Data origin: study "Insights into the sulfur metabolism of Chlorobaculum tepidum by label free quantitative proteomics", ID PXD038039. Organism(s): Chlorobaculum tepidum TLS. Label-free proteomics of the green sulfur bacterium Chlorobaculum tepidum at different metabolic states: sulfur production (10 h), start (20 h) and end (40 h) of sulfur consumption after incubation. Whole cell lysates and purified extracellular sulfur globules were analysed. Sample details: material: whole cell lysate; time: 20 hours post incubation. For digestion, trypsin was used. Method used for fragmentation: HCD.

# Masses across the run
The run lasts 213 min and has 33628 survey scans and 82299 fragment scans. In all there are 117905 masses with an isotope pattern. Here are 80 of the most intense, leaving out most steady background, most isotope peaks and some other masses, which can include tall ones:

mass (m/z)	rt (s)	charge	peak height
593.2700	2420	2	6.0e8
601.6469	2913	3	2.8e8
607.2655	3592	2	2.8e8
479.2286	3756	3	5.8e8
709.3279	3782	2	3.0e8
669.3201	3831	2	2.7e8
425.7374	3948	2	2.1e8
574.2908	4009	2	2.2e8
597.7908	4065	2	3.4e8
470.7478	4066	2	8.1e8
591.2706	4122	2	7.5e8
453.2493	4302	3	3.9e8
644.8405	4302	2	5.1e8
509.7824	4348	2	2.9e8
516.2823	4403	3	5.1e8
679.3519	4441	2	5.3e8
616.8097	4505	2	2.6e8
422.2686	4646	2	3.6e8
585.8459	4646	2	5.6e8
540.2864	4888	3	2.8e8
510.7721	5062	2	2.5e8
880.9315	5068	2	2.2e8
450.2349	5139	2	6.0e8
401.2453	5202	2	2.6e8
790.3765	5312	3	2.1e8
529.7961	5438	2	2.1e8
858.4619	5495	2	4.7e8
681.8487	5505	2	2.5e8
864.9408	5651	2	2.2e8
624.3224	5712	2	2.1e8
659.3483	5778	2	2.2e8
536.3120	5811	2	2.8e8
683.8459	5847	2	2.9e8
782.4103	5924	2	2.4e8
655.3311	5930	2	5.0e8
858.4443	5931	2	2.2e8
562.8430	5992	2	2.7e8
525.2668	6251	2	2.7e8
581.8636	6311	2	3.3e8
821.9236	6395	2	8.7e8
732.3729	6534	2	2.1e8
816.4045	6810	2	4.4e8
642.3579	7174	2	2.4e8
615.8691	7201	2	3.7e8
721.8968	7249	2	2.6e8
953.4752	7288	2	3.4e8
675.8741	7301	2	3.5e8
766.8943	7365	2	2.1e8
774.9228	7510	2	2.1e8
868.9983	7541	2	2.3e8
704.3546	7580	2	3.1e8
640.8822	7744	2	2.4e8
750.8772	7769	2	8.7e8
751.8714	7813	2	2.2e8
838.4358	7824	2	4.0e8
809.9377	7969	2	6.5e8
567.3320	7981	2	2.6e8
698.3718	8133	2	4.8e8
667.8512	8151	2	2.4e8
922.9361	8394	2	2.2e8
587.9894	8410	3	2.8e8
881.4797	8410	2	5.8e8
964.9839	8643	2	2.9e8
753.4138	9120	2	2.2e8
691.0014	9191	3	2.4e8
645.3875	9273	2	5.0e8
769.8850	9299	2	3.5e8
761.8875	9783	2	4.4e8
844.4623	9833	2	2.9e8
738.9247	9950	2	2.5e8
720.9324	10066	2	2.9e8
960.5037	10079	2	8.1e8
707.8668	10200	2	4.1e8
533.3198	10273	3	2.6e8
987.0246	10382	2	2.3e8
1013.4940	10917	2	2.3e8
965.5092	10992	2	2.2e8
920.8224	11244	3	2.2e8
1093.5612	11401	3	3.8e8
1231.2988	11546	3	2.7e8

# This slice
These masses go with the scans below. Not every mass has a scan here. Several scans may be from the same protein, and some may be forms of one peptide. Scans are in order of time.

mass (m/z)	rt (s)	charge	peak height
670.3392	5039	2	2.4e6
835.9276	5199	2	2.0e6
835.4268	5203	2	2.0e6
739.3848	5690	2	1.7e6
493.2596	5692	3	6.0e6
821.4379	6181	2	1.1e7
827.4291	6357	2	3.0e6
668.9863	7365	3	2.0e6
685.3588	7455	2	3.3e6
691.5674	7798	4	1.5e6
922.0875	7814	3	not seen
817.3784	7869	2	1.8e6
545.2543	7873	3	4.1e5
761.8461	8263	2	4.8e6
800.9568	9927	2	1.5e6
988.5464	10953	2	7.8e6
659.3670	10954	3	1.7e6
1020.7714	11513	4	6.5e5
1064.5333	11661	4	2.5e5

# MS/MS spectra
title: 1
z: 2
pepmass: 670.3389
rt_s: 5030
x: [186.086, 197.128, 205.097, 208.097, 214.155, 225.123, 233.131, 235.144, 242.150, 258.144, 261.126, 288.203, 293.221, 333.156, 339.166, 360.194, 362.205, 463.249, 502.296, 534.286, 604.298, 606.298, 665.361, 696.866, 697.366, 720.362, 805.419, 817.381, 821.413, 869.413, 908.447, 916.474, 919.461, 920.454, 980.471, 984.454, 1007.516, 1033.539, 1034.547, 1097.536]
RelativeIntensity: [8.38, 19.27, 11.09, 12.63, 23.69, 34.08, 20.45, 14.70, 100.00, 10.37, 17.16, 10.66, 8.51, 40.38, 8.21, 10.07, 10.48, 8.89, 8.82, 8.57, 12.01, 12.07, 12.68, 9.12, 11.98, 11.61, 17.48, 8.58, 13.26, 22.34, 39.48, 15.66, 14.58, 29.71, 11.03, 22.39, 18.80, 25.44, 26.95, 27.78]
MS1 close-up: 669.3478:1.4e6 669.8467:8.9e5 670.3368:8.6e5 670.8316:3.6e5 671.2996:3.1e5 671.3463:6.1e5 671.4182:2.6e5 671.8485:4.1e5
Top candidate: FGQVSTWATSQK (prob. 0.99)
From: PIN domain protein (CT2254, Q8KAB2)
Peak labels: 362.205 (y3 +SQK); 463.249 (y4 +T); 534.286 (y5 +A); 720.362 (y6 +W); 821.413 (y7 +T); 908.447 (y8 +S); 1007.516 (y9 +V); 205.097 (b2 +FG); 333.156 (b3 +Q); 258.144 (y2-17)

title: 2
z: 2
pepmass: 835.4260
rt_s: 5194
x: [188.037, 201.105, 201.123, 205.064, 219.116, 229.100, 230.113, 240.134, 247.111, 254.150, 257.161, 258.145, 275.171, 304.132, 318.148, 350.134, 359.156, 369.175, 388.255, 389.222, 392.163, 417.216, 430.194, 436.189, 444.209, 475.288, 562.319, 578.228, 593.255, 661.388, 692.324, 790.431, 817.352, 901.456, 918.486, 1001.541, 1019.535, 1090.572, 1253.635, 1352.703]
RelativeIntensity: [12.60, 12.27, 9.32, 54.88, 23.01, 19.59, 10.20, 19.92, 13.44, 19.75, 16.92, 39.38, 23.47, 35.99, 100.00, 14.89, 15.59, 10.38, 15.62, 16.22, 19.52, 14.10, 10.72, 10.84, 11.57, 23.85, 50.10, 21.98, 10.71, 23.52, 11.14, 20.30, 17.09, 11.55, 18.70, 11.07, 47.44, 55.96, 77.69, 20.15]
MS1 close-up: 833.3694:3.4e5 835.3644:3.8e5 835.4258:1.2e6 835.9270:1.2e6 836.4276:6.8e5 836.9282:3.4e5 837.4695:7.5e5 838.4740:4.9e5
Top candidate: IGM(ox)VYATQEVSSIQK (prob. 0.99)
From: Helicase HerA central domain-containing protein (CT1915, Q8KB74)
Peak labels: 275.171 (y2 +QK); 388.255 (y3 +I); 475.288 (y4 +S); 562.319 (y5 +S); 661.388 (y6 +V); 790.431 (y7 +E); 918.486 (y8 +Q); 1019.535 (y9 +T); 1090.572 (y10 +A); 1253.635 (y11 +Y); 1352.703 (y12 +V); 318.148 (b3 +IGM(ox)); 417.216 (b4 +V); 257.161 (y2-18); 258.145 (y2-17); 901.456 (y8-17); 254.150 (b3-64); 389.222 (a4); 201.123 (internal SI); 205.064 (internal GM(ox)); 219.116 (internal M(ox)V-28); 230.113 (internal TQ); 247.111 (internal M(ox)V); 304.132 (internal GM(ox)V); 359.156 (internal TQE); 430.194 (internal ATQE); 444.209 (internal QEVS)

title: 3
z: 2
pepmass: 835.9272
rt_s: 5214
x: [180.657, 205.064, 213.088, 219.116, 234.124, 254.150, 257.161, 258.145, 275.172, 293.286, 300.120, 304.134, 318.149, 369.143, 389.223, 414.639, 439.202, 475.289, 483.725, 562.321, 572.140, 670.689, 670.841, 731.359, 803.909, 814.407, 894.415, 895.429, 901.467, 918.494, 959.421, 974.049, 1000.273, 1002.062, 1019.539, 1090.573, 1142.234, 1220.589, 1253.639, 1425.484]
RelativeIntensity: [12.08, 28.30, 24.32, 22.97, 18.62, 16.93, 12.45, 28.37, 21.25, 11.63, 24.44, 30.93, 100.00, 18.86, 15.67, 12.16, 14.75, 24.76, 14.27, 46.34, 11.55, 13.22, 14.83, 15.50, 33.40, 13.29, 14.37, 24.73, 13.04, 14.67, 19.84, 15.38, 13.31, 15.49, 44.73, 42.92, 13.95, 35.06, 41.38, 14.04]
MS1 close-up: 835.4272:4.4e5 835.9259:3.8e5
Top candidate: IGM(ox)VYATQEVSSIQK via the M+1 peak (prob. 0.99)
From: Helicase HerA central domain-containing protein (CT1915, Q8KB74)
Peak labels: 275.172 (y2 +QK); 475.289 (y4 +SI); 562.321 (y5 +S); 918.494 (y8 +QEV); 1019.539 (y9 +T); 1090.573 (y10 +A); 1253.639 (y11 +Y); 318.149 (b3 +IGM(ox)); 257.161 (y2-18); 258.145 (y2-17); 901.467 (y8-17); 254.150 (b3-64); 205.064 (internal GM(ox)); 304.134 (internal GM(ox)V)

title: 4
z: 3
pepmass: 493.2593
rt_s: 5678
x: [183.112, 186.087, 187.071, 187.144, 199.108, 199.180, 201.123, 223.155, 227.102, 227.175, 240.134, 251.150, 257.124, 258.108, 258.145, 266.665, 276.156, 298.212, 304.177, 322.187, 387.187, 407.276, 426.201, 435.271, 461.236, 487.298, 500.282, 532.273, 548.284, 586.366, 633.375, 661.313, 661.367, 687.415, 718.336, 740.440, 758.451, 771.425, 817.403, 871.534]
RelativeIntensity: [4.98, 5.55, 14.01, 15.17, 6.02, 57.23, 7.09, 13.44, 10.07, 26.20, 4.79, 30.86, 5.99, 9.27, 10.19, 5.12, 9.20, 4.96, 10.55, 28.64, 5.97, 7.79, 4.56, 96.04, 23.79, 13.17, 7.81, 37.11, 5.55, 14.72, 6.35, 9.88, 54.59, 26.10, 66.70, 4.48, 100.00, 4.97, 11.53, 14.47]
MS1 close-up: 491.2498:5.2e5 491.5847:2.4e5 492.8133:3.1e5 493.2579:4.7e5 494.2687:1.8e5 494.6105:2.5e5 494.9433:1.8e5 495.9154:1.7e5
Top candidate: HLALPEVGEAGQEK (prob. 0.99)
From: Molybdopterin-synthase adenylyltransferase (thiF, Q8KEJ3)
Peak labels: 276.156 (y2 +EK); 461.236 (y4 +GQ); 532.273 (y5 +A); 661.313 (y6 +E); 718.336 (y7 +G); 817.403 (y8 +V); 251.150 (b2 +HL); 322.187 (b3 +A); 435.271 (b4 +L); 266.665 (b5^2 +P); 661.367 (b6 +E); 258.145 (y2-18); 387.187 (y3-17); 304.177 (b3-18); 223.155 (a2); 407.276 (a4); 633.375 (a6); 186.087 (internal GQ); 187.071 (internal GE); 199.108 (internal PE-28); 227.102 (internal PE); 257.124 (internal AGQ); 258.108 (internal QE)
Apparently also in the isolation window: LLATVQAIR (2+), giving 227.175 (b2); 298.212 (b3); 487.298 (y4); 586.366 (y5); 687.415 (y6); 758.451 (y7); 871.534 (y8)

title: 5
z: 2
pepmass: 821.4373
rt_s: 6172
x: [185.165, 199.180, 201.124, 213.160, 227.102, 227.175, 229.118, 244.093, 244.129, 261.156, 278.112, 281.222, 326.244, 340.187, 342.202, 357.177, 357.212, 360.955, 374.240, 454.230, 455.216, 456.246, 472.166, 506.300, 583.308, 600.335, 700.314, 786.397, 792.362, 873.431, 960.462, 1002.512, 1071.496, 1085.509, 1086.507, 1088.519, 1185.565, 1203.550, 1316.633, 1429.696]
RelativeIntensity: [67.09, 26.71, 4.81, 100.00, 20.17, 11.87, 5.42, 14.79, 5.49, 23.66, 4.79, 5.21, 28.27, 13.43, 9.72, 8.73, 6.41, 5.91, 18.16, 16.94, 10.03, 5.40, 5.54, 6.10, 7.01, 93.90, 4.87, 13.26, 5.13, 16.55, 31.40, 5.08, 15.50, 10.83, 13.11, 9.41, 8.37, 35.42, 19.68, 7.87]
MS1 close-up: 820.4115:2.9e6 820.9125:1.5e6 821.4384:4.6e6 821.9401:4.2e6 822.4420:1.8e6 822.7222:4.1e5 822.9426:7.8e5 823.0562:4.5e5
Top candidate: LVIIDQSSGEPELNK (prob. 0.99)
From: Helicase HerA central domain-containing protein (CT1915, Q8KB74)
Peak labels: 261.156 (y2 +NK); 374.240 (y3 +L); 600.335 (y5 +PE); 786.397 (y7 +GE); 873.431 (y8 +S); 960.462 (y9 +S); 1088.519 (y10 +Q); 1203.550 (y11 +D); 1316.633 (y12 +I); 213.160 (b2 +LV); 326.244 (b3 +I); 244.129 (y2-17); 357.212 (y3-17); 583.308 (y5-17); 1071.496 (y10-17); 185.165 (a2); 199.180 (internal II-28); 201.124 (internal ID-28); 227.102 (internal EP); 227.175 (internal II); 229.118 (internal ID); 244.093 (internal DQ); 340.187 (internal PEL); 342.202 (internal IID); 357.177 (internal IDQ); 454.230 (internal PELN)

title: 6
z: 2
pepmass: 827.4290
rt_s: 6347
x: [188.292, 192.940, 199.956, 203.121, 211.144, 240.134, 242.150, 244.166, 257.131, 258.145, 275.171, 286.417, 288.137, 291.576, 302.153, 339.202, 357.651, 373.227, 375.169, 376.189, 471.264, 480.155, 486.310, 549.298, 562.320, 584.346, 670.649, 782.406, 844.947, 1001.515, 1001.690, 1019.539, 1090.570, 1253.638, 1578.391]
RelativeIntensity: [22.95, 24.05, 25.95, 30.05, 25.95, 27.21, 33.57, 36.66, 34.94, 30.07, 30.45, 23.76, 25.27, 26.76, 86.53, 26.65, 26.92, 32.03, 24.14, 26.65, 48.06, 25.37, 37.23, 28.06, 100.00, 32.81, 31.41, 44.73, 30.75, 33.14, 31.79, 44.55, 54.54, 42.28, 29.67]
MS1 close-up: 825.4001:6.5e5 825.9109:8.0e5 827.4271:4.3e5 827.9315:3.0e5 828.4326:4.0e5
Against scan 2, this peptide measures about 15.99 Da lighter. Shared peaks include scan 2's y2, y5, y9, y10 and y11. Shifted by that mass: scan 2's b3 to 302.153.
Top candidate: IGMVYATQEVSSIQK (prob. 0.90)
From: Helicase HerA central domain-containing protein (CT1915, Q8KB74)
Peak labels: 275.171 (y2 +QK); 562.320 (y5 +SSI); 1019.539 (y9); 1090.570 (y10 +A); 1253.638 (y11 +Y); 302.153 (b3 +IGM); 258.145 (y2-17); 1001.515 (y9-18); 288.137 (internal GMV)

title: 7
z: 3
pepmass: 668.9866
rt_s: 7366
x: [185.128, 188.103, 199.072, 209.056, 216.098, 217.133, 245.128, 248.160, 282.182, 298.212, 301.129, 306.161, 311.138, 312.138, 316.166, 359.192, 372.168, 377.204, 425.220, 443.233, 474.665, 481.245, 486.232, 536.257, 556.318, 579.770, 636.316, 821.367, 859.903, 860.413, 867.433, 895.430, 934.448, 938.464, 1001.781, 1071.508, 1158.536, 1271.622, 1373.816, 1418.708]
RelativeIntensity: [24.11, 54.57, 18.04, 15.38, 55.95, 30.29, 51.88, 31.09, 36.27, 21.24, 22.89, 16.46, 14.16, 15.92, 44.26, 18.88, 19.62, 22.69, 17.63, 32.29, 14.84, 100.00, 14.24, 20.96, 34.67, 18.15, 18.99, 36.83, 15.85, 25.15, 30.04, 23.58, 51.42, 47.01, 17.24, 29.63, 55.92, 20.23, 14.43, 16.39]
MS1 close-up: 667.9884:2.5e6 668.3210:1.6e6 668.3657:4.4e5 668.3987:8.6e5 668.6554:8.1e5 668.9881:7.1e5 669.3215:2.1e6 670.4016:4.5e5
Top candidate: NTANWFISHLNNTDETK (prob. 0.99)
From: Helicase HerA central domain-containing protein (CT1915, Q8KB74)
Peak labels: 248.160 (y2 +TK); 377.204 (y3 +E); 821.367 (y7); 1158.536 (y10 +SHL); 579.770 (y10^2); 1271.622 (y11 +I); 636.316 (y11^2); 1418.708 (y12 +F); 859.903 (y14^2 +NW); 895.430 (y15^2 +A); 216.098 (b2 +NT); 934.448 (b8); 1071.508 (b9 +H); 536.257 (b9^2); 359.192 (y3-18); 199.072 (b2-17); 188.103 (a2); 301.129 (internal NW); 372.168 (internal ANW)

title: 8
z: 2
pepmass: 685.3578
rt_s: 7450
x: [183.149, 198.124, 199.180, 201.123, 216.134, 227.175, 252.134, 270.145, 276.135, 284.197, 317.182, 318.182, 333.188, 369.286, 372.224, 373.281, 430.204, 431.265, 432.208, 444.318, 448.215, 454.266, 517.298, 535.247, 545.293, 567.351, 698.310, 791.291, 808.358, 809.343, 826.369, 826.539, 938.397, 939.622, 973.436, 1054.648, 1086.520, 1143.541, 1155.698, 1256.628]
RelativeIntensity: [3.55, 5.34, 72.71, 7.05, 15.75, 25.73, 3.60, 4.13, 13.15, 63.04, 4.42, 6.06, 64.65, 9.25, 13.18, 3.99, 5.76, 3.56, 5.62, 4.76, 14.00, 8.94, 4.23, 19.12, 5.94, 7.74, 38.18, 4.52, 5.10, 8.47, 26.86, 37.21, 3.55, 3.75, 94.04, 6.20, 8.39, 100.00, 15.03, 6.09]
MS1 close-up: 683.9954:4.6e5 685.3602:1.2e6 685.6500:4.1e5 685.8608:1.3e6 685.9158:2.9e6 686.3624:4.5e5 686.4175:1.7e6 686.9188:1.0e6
Top candidate: IIGIFQYSN(deam)GTR (prob. 0.99)
From: Helicase HerA central domain-containing protein (CT1915, Q8KB74)
Peak labels: 333.188 (y3 +GTR); 448.215 (y4 +N(deam)); 535.247 (y5 +S); 698.310 (y6 +Y); 826.369 (y7 +Q); 973.436 (y8 +F); 1086.520 (y9 +I); 1143.541 (y10 +G); 1256.628 (y11 +I); 227.175 (b2 +II); 284.197 (b3 +G); 430.204 (y4-18); 808.358 (y7-18); 809.343 (y7-17); 199.180 (a2); 276.135 (internal FQ); 318.182 (internal GIF); 431.265 (internal IGIF)

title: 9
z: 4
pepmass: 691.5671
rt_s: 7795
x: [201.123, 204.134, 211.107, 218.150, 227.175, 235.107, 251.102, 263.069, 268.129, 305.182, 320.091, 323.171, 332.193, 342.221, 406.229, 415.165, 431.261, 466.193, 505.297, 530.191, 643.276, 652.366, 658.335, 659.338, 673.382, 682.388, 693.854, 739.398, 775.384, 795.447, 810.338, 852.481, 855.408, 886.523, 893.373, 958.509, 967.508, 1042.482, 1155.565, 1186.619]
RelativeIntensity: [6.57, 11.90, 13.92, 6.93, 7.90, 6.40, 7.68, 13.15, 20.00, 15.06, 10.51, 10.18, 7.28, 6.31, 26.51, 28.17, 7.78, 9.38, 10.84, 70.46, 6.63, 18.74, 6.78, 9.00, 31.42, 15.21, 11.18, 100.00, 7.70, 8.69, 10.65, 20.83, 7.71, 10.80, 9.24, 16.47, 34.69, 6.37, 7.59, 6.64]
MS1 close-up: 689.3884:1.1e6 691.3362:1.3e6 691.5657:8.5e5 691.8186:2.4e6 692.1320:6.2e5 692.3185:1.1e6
Top candidate: AAEQHSADTTSDYAEDIYNHLVQGK (prob. 0.90)
From: Helicase HerA central domain-containing protein (CT1915, Q8KB74)
Peak labels: 204.134 (y2 +GK); 332.193 (y3 +Q); 431.261 (y4 +V); 795.447 (y7 +NHL); 958.509 (y8 +Y); 1186.619 (y10 +DI); 658.335 (y11^2 +E); 693.854 (y12^2 +A); 775.384 (y13^2 +Y); 810.338 (b8); 893.373 (b9-18)

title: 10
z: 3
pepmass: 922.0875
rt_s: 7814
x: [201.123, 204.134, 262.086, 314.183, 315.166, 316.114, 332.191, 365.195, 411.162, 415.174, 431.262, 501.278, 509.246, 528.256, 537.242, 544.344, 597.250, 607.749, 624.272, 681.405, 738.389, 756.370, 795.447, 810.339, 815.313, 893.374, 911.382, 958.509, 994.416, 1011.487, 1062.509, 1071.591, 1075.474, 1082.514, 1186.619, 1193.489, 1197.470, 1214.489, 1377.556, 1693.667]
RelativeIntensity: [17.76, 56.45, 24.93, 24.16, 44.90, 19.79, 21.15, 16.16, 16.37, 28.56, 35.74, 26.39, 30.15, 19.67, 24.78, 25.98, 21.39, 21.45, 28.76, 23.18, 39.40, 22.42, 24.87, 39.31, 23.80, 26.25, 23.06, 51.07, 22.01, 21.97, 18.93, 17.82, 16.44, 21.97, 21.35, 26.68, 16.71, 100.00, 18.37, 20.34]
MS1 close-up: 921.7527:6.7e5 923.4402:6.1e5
Top candidate: AAEQHSADTTSDYAEDIYNHLVQGK via the M+1 peak (prob. 0.99)
From: Helicase HerA central domain-containing protein (CT1915, Q8KB74)
Peak labels: 204.134 (y2 +GK); 332.191 (y3 +Q); 431.262 (y4 +V); 544.344 (y5 +L); 681.405 (y6 +H); 795.447 (y7 +N); 958.509 (y8 +Y); 1071.591 (y9 +I); 1186.619 (y10 +D); 537.242 (b5); 624.272 (b6 +S); 810.339 (b8 +AD); 911.382 (b9 +T); 1214.489 (b12 +TSD); 607.749 (b12^2); 1377.556 (b13 +Y); 314.183 (y3-18); 315.166 (y3-17); 893.374 (b9-18); 994.416 (b10-18); 1197.470 (b12-17); 509.246 (a5); 316.114 (internal AED); 365.195 (internal NHL); 411.162 (internal HSAD); 415.174 (internal YNH); 528.256 (internal IYNH)

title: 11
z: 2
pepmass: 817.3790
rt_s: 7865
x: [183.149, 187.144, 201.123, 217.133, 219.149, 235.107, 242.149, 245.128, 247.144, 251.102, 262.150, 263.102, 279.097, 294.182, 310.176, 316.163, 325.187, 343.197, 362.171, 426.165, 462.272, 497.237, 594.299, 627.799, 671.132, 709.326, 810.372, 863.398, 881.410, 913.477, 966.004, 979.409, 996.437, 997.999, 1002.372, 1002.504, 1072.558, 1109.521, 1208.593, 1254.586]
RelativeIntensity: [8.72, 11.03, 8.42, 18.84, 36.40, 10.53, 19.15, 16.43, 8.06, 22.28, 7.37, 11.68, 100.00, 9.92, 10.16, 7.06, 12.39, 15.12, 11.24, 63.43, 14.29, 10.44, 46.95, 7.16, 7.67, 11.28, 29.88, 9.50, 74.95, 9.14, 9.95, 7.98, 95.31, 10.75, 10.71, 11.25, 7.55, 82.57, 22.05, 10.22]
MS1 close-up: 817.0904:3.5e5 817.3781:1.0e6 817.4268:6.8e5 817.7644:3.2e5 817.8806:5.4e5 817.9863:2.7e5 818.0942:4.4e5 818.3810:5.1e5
Top candidate: YDFVIDATDNFASR (prob. 0.99)
From: Molybdopterin-synthase adenylyltransferase (thiF, Q8KEJ3)
Peak labels: 262.150 (y2 +SR); 594.299 (y5 +NFA); 709.326 (y6 +D); 810.372 (y7 +T); 881.410 (y8 +A); 996.437 (y9 +D); 1109.521 (y10 +I); 1208.593 (y11 +V); 279.097 (b2 +YD); 426.165 (b3 +F); 316.163 (y3-17); 863.398 (y8-18); 979.409 (y9-17); 251.102 (a2); 219.149 (internal FV-28); 235.107 (internal DF-28); 247.144 (internal FV); 263.102 (internal DF); 362.171 (internal DFV)

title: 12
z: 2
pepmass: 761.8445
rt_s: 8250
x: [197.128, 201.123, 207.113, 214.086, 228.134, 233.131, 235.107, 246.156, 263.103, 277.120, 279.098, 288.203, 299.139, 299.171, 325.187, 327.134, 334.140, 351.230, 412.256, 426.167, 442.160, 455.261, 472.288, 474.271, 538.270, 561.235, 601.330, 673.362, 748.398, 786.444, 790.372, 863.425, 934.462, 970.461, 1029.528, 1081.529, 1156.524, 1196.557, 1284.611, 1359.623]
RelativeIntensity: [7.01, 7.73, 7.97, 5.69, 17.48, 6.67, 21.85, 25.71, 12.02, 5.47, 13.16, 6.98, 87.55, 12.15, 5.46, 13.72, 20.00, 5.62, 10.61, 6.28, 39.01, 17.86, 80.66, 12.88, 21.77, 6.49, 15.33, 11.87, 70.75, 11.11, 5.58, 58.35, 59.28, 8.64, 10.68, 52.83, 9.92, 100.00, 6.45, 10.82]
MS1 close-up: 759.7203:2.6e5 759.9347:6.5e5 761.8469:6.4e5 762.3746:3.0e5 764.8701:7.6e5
Top candidate: YYDFADFEPSIR (prob. 0.99)
From: Helicase HerA central domain-containing protein (CT1915, Q8KB74)
Peak labels: 288.203 (y2 +IR); 472.288 (y4 +PS); 601.330 (y5 +E); 748.398 (y6 +F); 863.425 (y7 +D); 934.462 (y8 +A); 1081.529 (y9 +F); 1196.557 (y10 +D); 1359.623 (y11 +Y); 327.134 (b2 +YY); 442.160 (b3 +D); 455.261 (y4-17); 299.139 (a2); 201.123 (internal SI); 235.107 (internal DF-28); 263.103 (internal DF); 277.120 (internal FE); 279.098 (internal YD); 334.140 (internal DFA); 426.167 (internal YDF)

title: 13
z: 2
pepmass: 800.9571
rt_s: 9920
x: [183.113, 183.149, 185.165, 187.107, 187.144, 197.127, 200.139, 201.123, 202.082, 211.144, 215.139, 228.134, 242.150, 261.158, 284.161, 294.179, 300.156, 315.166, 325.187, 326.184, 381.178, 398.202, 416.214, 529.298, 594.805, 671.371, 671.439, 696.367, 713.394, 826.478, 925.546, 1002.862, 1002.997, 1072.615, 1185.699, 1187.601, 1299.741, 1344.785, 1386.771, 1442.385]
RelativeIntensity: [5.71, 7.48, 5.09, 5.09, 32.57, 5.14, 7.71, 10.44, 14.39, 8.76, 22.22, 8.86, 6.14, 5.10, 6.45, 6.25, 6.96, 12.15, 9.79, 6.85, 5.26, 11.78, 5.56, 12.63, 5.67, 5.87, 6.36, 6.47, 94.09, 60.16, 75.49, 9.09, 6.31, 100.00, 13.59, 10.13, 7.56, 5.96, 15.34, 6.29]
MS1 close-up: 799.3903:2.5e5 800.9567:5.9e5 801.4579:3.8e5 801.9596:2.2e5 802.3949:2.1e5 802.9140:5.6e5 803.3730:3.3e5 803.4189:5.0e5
Top candidate: TLSNLFVIPVQVDR (prob. 0.99)
From: Helicase HerA central domain-containing protein (CT1915, Q8KB74)
Peak labels: 713.394 (y6); 826.478 (y7 +I); 925.546 (y8 +V); 1072.615 (y9 +F); 1185.699 (y10 +L); 1299.741 (y11 +N); 1386.771 (y12 +S); 215.139 (b2 +TL); 416.214 (b4 +SN); 529.298 (b5 +L); 696.367 (y6-17); 197.127 (b2-18); 284.161 (b3-18); 398.202 (b4-18); 187.144 (a2); 183.113 (internal LS-18); 183.149 (internal IP-28); 200.139 (internal NL-28); 201.123 (internal LS); 202.082 (internal SN); 211.144 (internal IP); 228.134 (internal NL); 261.158 (internal LF); 315.166 (internal LSN); 325.187 (internal PVQ)

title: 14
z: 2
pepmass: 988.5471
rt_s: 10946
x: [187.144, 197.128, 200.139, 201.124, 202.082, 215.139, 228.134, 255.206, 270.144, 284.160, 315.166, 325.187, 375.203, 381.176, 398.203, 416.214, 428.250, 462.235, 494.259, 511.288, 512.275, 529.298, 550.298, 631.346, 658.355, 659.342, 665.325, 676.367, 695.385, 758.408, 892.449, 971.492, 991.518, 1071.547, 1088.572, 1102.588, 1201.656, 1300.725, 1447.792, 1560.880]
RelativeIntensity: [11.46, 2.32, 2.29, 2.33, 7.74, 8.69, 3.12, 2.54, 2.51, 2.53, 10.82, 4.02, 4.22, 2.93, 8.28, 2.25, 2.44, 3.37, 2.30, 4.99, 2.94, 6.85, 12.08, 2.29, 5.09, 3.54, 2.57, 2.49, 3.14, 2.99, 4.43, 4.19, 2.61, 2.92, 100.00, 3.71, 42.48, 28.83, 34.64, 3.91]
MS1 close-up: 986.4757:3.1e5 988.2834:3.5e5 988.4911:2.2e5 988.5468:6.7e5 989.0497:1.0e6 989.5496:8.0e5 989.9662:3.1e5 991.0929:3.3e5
Against scan 13, the neutral mass is about 375.18 Da heavier. Recurring here: that scan's b2, b4 and b5. Moved by the same mass: that scan's y6 to 1088.572 (y9 here), y7 to 1201.656 (y10 here), y8 to 1300.725 (y11 here), y9 to 1447.792 (y12 here), y10 to 1560.880 (y13 here).
Top candidate: TLSNLFVIPVQVDRFEV (prob. 0.99)
From: Helicase HerA central domain-containing protein (CT1915, Q8KB74)
Peak labels: 550.298 (y4); 665.325 (y5 +D); 892.449 (y7 +QV); 991.518 (y8 +V); 1088.572 (y9 +P); 1201.656 (y10 +I); 1300.725 (y11 +V); 1447.792 (y12 +F); 1560.880 (y13 +L); 215.139 (b2 +TL); 416.214 (b4 +SN); 529.298 (b5 +L); 676.367 (b6 +F); 1071.547 (y9-17); 197.128 (b2-18); 284.160 (b3-18); 398.203 (b4-18); 511.288 (b5-18); 512.275 (b5-17); 658.355 (b6-18); 659.342 (b6-17); 758.408 (b7-17); 187.144 (a2); 200.139 (internal NL-28); 201.124 (internal LS); 202.082 (internal SN); 228.134 (internal NL); 315.166 (internal LSN); 325.187 (internal PVQ); 375.203 (internal NLF); 428.250 (internal LSNL); 462.235 (internal SNLF); 695.385 (internal PVQVDR)

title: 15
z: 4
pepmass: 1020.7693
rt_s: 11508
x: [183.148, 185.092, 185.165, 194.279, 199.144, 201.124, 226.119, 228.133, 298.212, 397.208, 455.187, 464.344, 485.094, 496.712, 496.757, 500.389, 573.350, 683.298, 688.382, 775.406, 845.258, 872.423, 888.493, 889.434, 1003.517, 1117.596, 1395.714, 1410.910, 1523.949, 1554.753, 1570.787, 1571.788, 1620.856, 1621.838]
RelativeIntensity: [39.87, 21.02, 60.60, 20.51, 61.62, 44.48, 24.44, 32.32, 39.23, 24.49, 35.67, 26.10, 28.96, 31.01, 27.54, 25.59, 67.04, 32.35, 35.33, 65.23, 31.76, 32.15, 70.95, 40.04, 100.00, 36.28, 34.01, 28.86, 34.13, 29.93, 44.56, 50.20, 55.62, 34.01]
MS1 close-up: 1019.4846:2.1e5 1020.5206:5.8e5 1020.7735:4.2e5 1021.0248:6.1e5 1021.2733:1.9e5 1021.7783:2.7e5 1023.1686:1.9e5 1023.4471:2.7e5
Top candidate: FVQGETNIPEILVYVEEAHN(deam)ILPAGNDLDLSDIWVR (prob. 0.35); or FVQGETNIPEILVYVEEAHNILPAGN(deam)DLDLSDIWVR (prob. 0.10); or FVQGETN(deam)IPEILVYVEEAHNILPAGNDLDLSDIWVR (prob. 0.05)
From: Helicase HerA central domain-containing protein (CT1915, Q8KB74), if the peptide is right
Peak labels, taking the likeliest candidate: 573.350 (y4); 688.382 (y5 +D); 775.406 (y6 +S); 888.493 (y7 +L); 1003.517 (y8 +D); 1570.787 (y14); 889.434 (b8); 872.423 (b8-17); 226.119 (internal PAG); 455.187 (internal PAGND); 1571.788 (y14+i)

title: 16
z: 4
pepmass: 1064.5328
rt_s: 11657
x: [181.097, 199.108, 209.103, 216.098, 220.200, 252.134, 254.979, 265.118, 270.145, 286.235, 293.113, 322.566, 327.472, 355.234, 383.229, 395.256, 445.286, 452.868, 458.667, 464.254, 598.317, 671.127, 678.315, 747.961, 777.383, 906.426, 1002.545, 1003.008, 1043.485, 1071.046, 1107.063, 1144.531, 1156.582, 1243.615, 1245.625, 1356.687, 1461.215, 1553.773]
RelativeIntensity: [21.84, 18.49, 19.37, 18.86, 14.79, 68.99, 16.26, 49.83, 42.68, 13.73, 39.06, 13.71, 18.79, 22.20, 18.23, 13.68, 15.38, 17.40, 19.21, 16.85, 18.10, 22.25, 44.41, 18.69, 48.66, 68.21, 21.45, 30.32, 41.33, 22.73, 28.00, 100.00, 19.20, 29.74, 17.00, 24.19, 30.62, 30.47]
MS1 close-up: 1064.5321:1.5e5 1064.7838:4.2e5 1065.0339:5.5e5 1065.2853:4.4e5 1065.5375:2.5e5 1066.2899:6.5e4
Top candidate: YEPTAINTFLNAADFYLVAHALSGGYVLVTHEVSSNSQR (prob. 0.60)
From: PIN domain protein (CT2254, Q8KAB2), if the peptide is right
Peak labels: 678.315 (y6); 777.383 (y7 +V); 906.426 (y8 +E); 1043.485 (y9 +H); 1144.531 (y10 +T); 1356.687 (y12 +LV); 1071.046 (y20^2); 293.113 (b2 +YE); 265.118 (a2); 181.097 (internal PT-18); 199.108 (internal PT); 209.103 (internal AH); 216.098 (internal NT); 252.134 (internal PTA-18); 270.145 (internal PTA); 383.229 (internal PTAI); 598.317 (internal PTAINT)

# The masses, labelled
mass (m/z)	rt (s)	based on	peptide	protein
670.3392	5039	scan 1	FGQVSTWATSQK	PIN domain protein (Q8KAB2)
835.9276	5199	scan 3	IGM(ox)VYATQEVSSIQK via the M+1 peak	Helicase HerA central domain-containing protein (Q8KB74)
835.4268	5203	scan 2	IGM(ox)VYATQEVSSIQK	Helicase HerA central domain-containing protein (Q8KB74)
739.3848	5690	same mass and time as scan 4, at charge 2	HLALPEVGEAGQEK	thiF
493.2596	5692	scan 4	HLALPEVGEAGQEK	thiF
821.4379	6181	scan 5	LVIIDQSSGEPELNK	Helicase HerA central domain-containing protein (Q8KB74)
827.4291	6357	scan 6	IGMVYATQEVSSIQK	Helicase HerA central domain-containing protein (Q8KB74)
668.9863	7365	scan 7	NTANWFISHLNNTDETK	Helicase HerA central domain-containing protein (Q8KB74)
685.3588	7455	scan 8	IIGIFQYSN(deam)GTR	Helicase HerA central domain-containing protein (Q8KB74)
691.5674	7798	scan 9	AAEQHSADTTSDYAEDIYNHLVQGK	Helicase HerA central domain-containing protein (Q8KB74)
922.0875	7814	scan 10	AAEQHSADTTSDYAEDIYNHLVQGK via the M+1 peak	Helicase HerA central domain-containing protein (Q8KB74)
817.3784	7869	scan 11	YDFVIDATDNFASR	thiF
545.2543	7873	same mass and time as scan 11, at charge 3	YDFVIDATDNFASR	thiF
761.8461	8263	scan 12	YYDFADFEPSIR	Helicase HerA central domain-containing protein (Q8KB74)
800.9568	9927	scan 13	TLSNLFVIPVQVDR	Helicase HerA central domain-containing protein (Q8KB74)
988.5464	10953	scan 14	TLSNLFVIPVQVDRFEV	Helicase HerA central domain-containing protein (Q8KB74)
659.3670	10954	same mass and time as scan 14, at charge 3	TLSNLFVIPVQVDRFEV	Helicase HerA central domain-containing protein (Q8KB74)
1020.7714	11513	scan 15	FVQGETNIPEILVYVEEAHN(deam)ILPAGNDLDLSDIWVR (only a guess)	Helicase HerA central domain-containing protein (Q8KB74), if the peptide is right
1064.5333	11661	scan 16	YEPTAINTFLNAADFYLVAHALSGGYVLVTHEVSSNSQR (uncertain)	PIN domain protein (Q8KAB2), if the peptide is right

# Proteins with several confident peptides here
- Scans 2, 3, 5, 6, 7, 8, 9, 10, 12, 13 and 14: 8 peptides of Helicase HerA central domain-containing protein (CT1915, Q8KB74). These scans cover residues 504-515, 520-559, 622-636, 641-657, 662-673 and 685-701 of its 701 residues. Scan 15 may belong here too.
- Scans 4 and 11: 2 peptides of Molybdopterin-synthase adenylyltransferase (thiF, Q8KEJ3). These scans cover residues 16-29 and 123-136 of its 247 residues.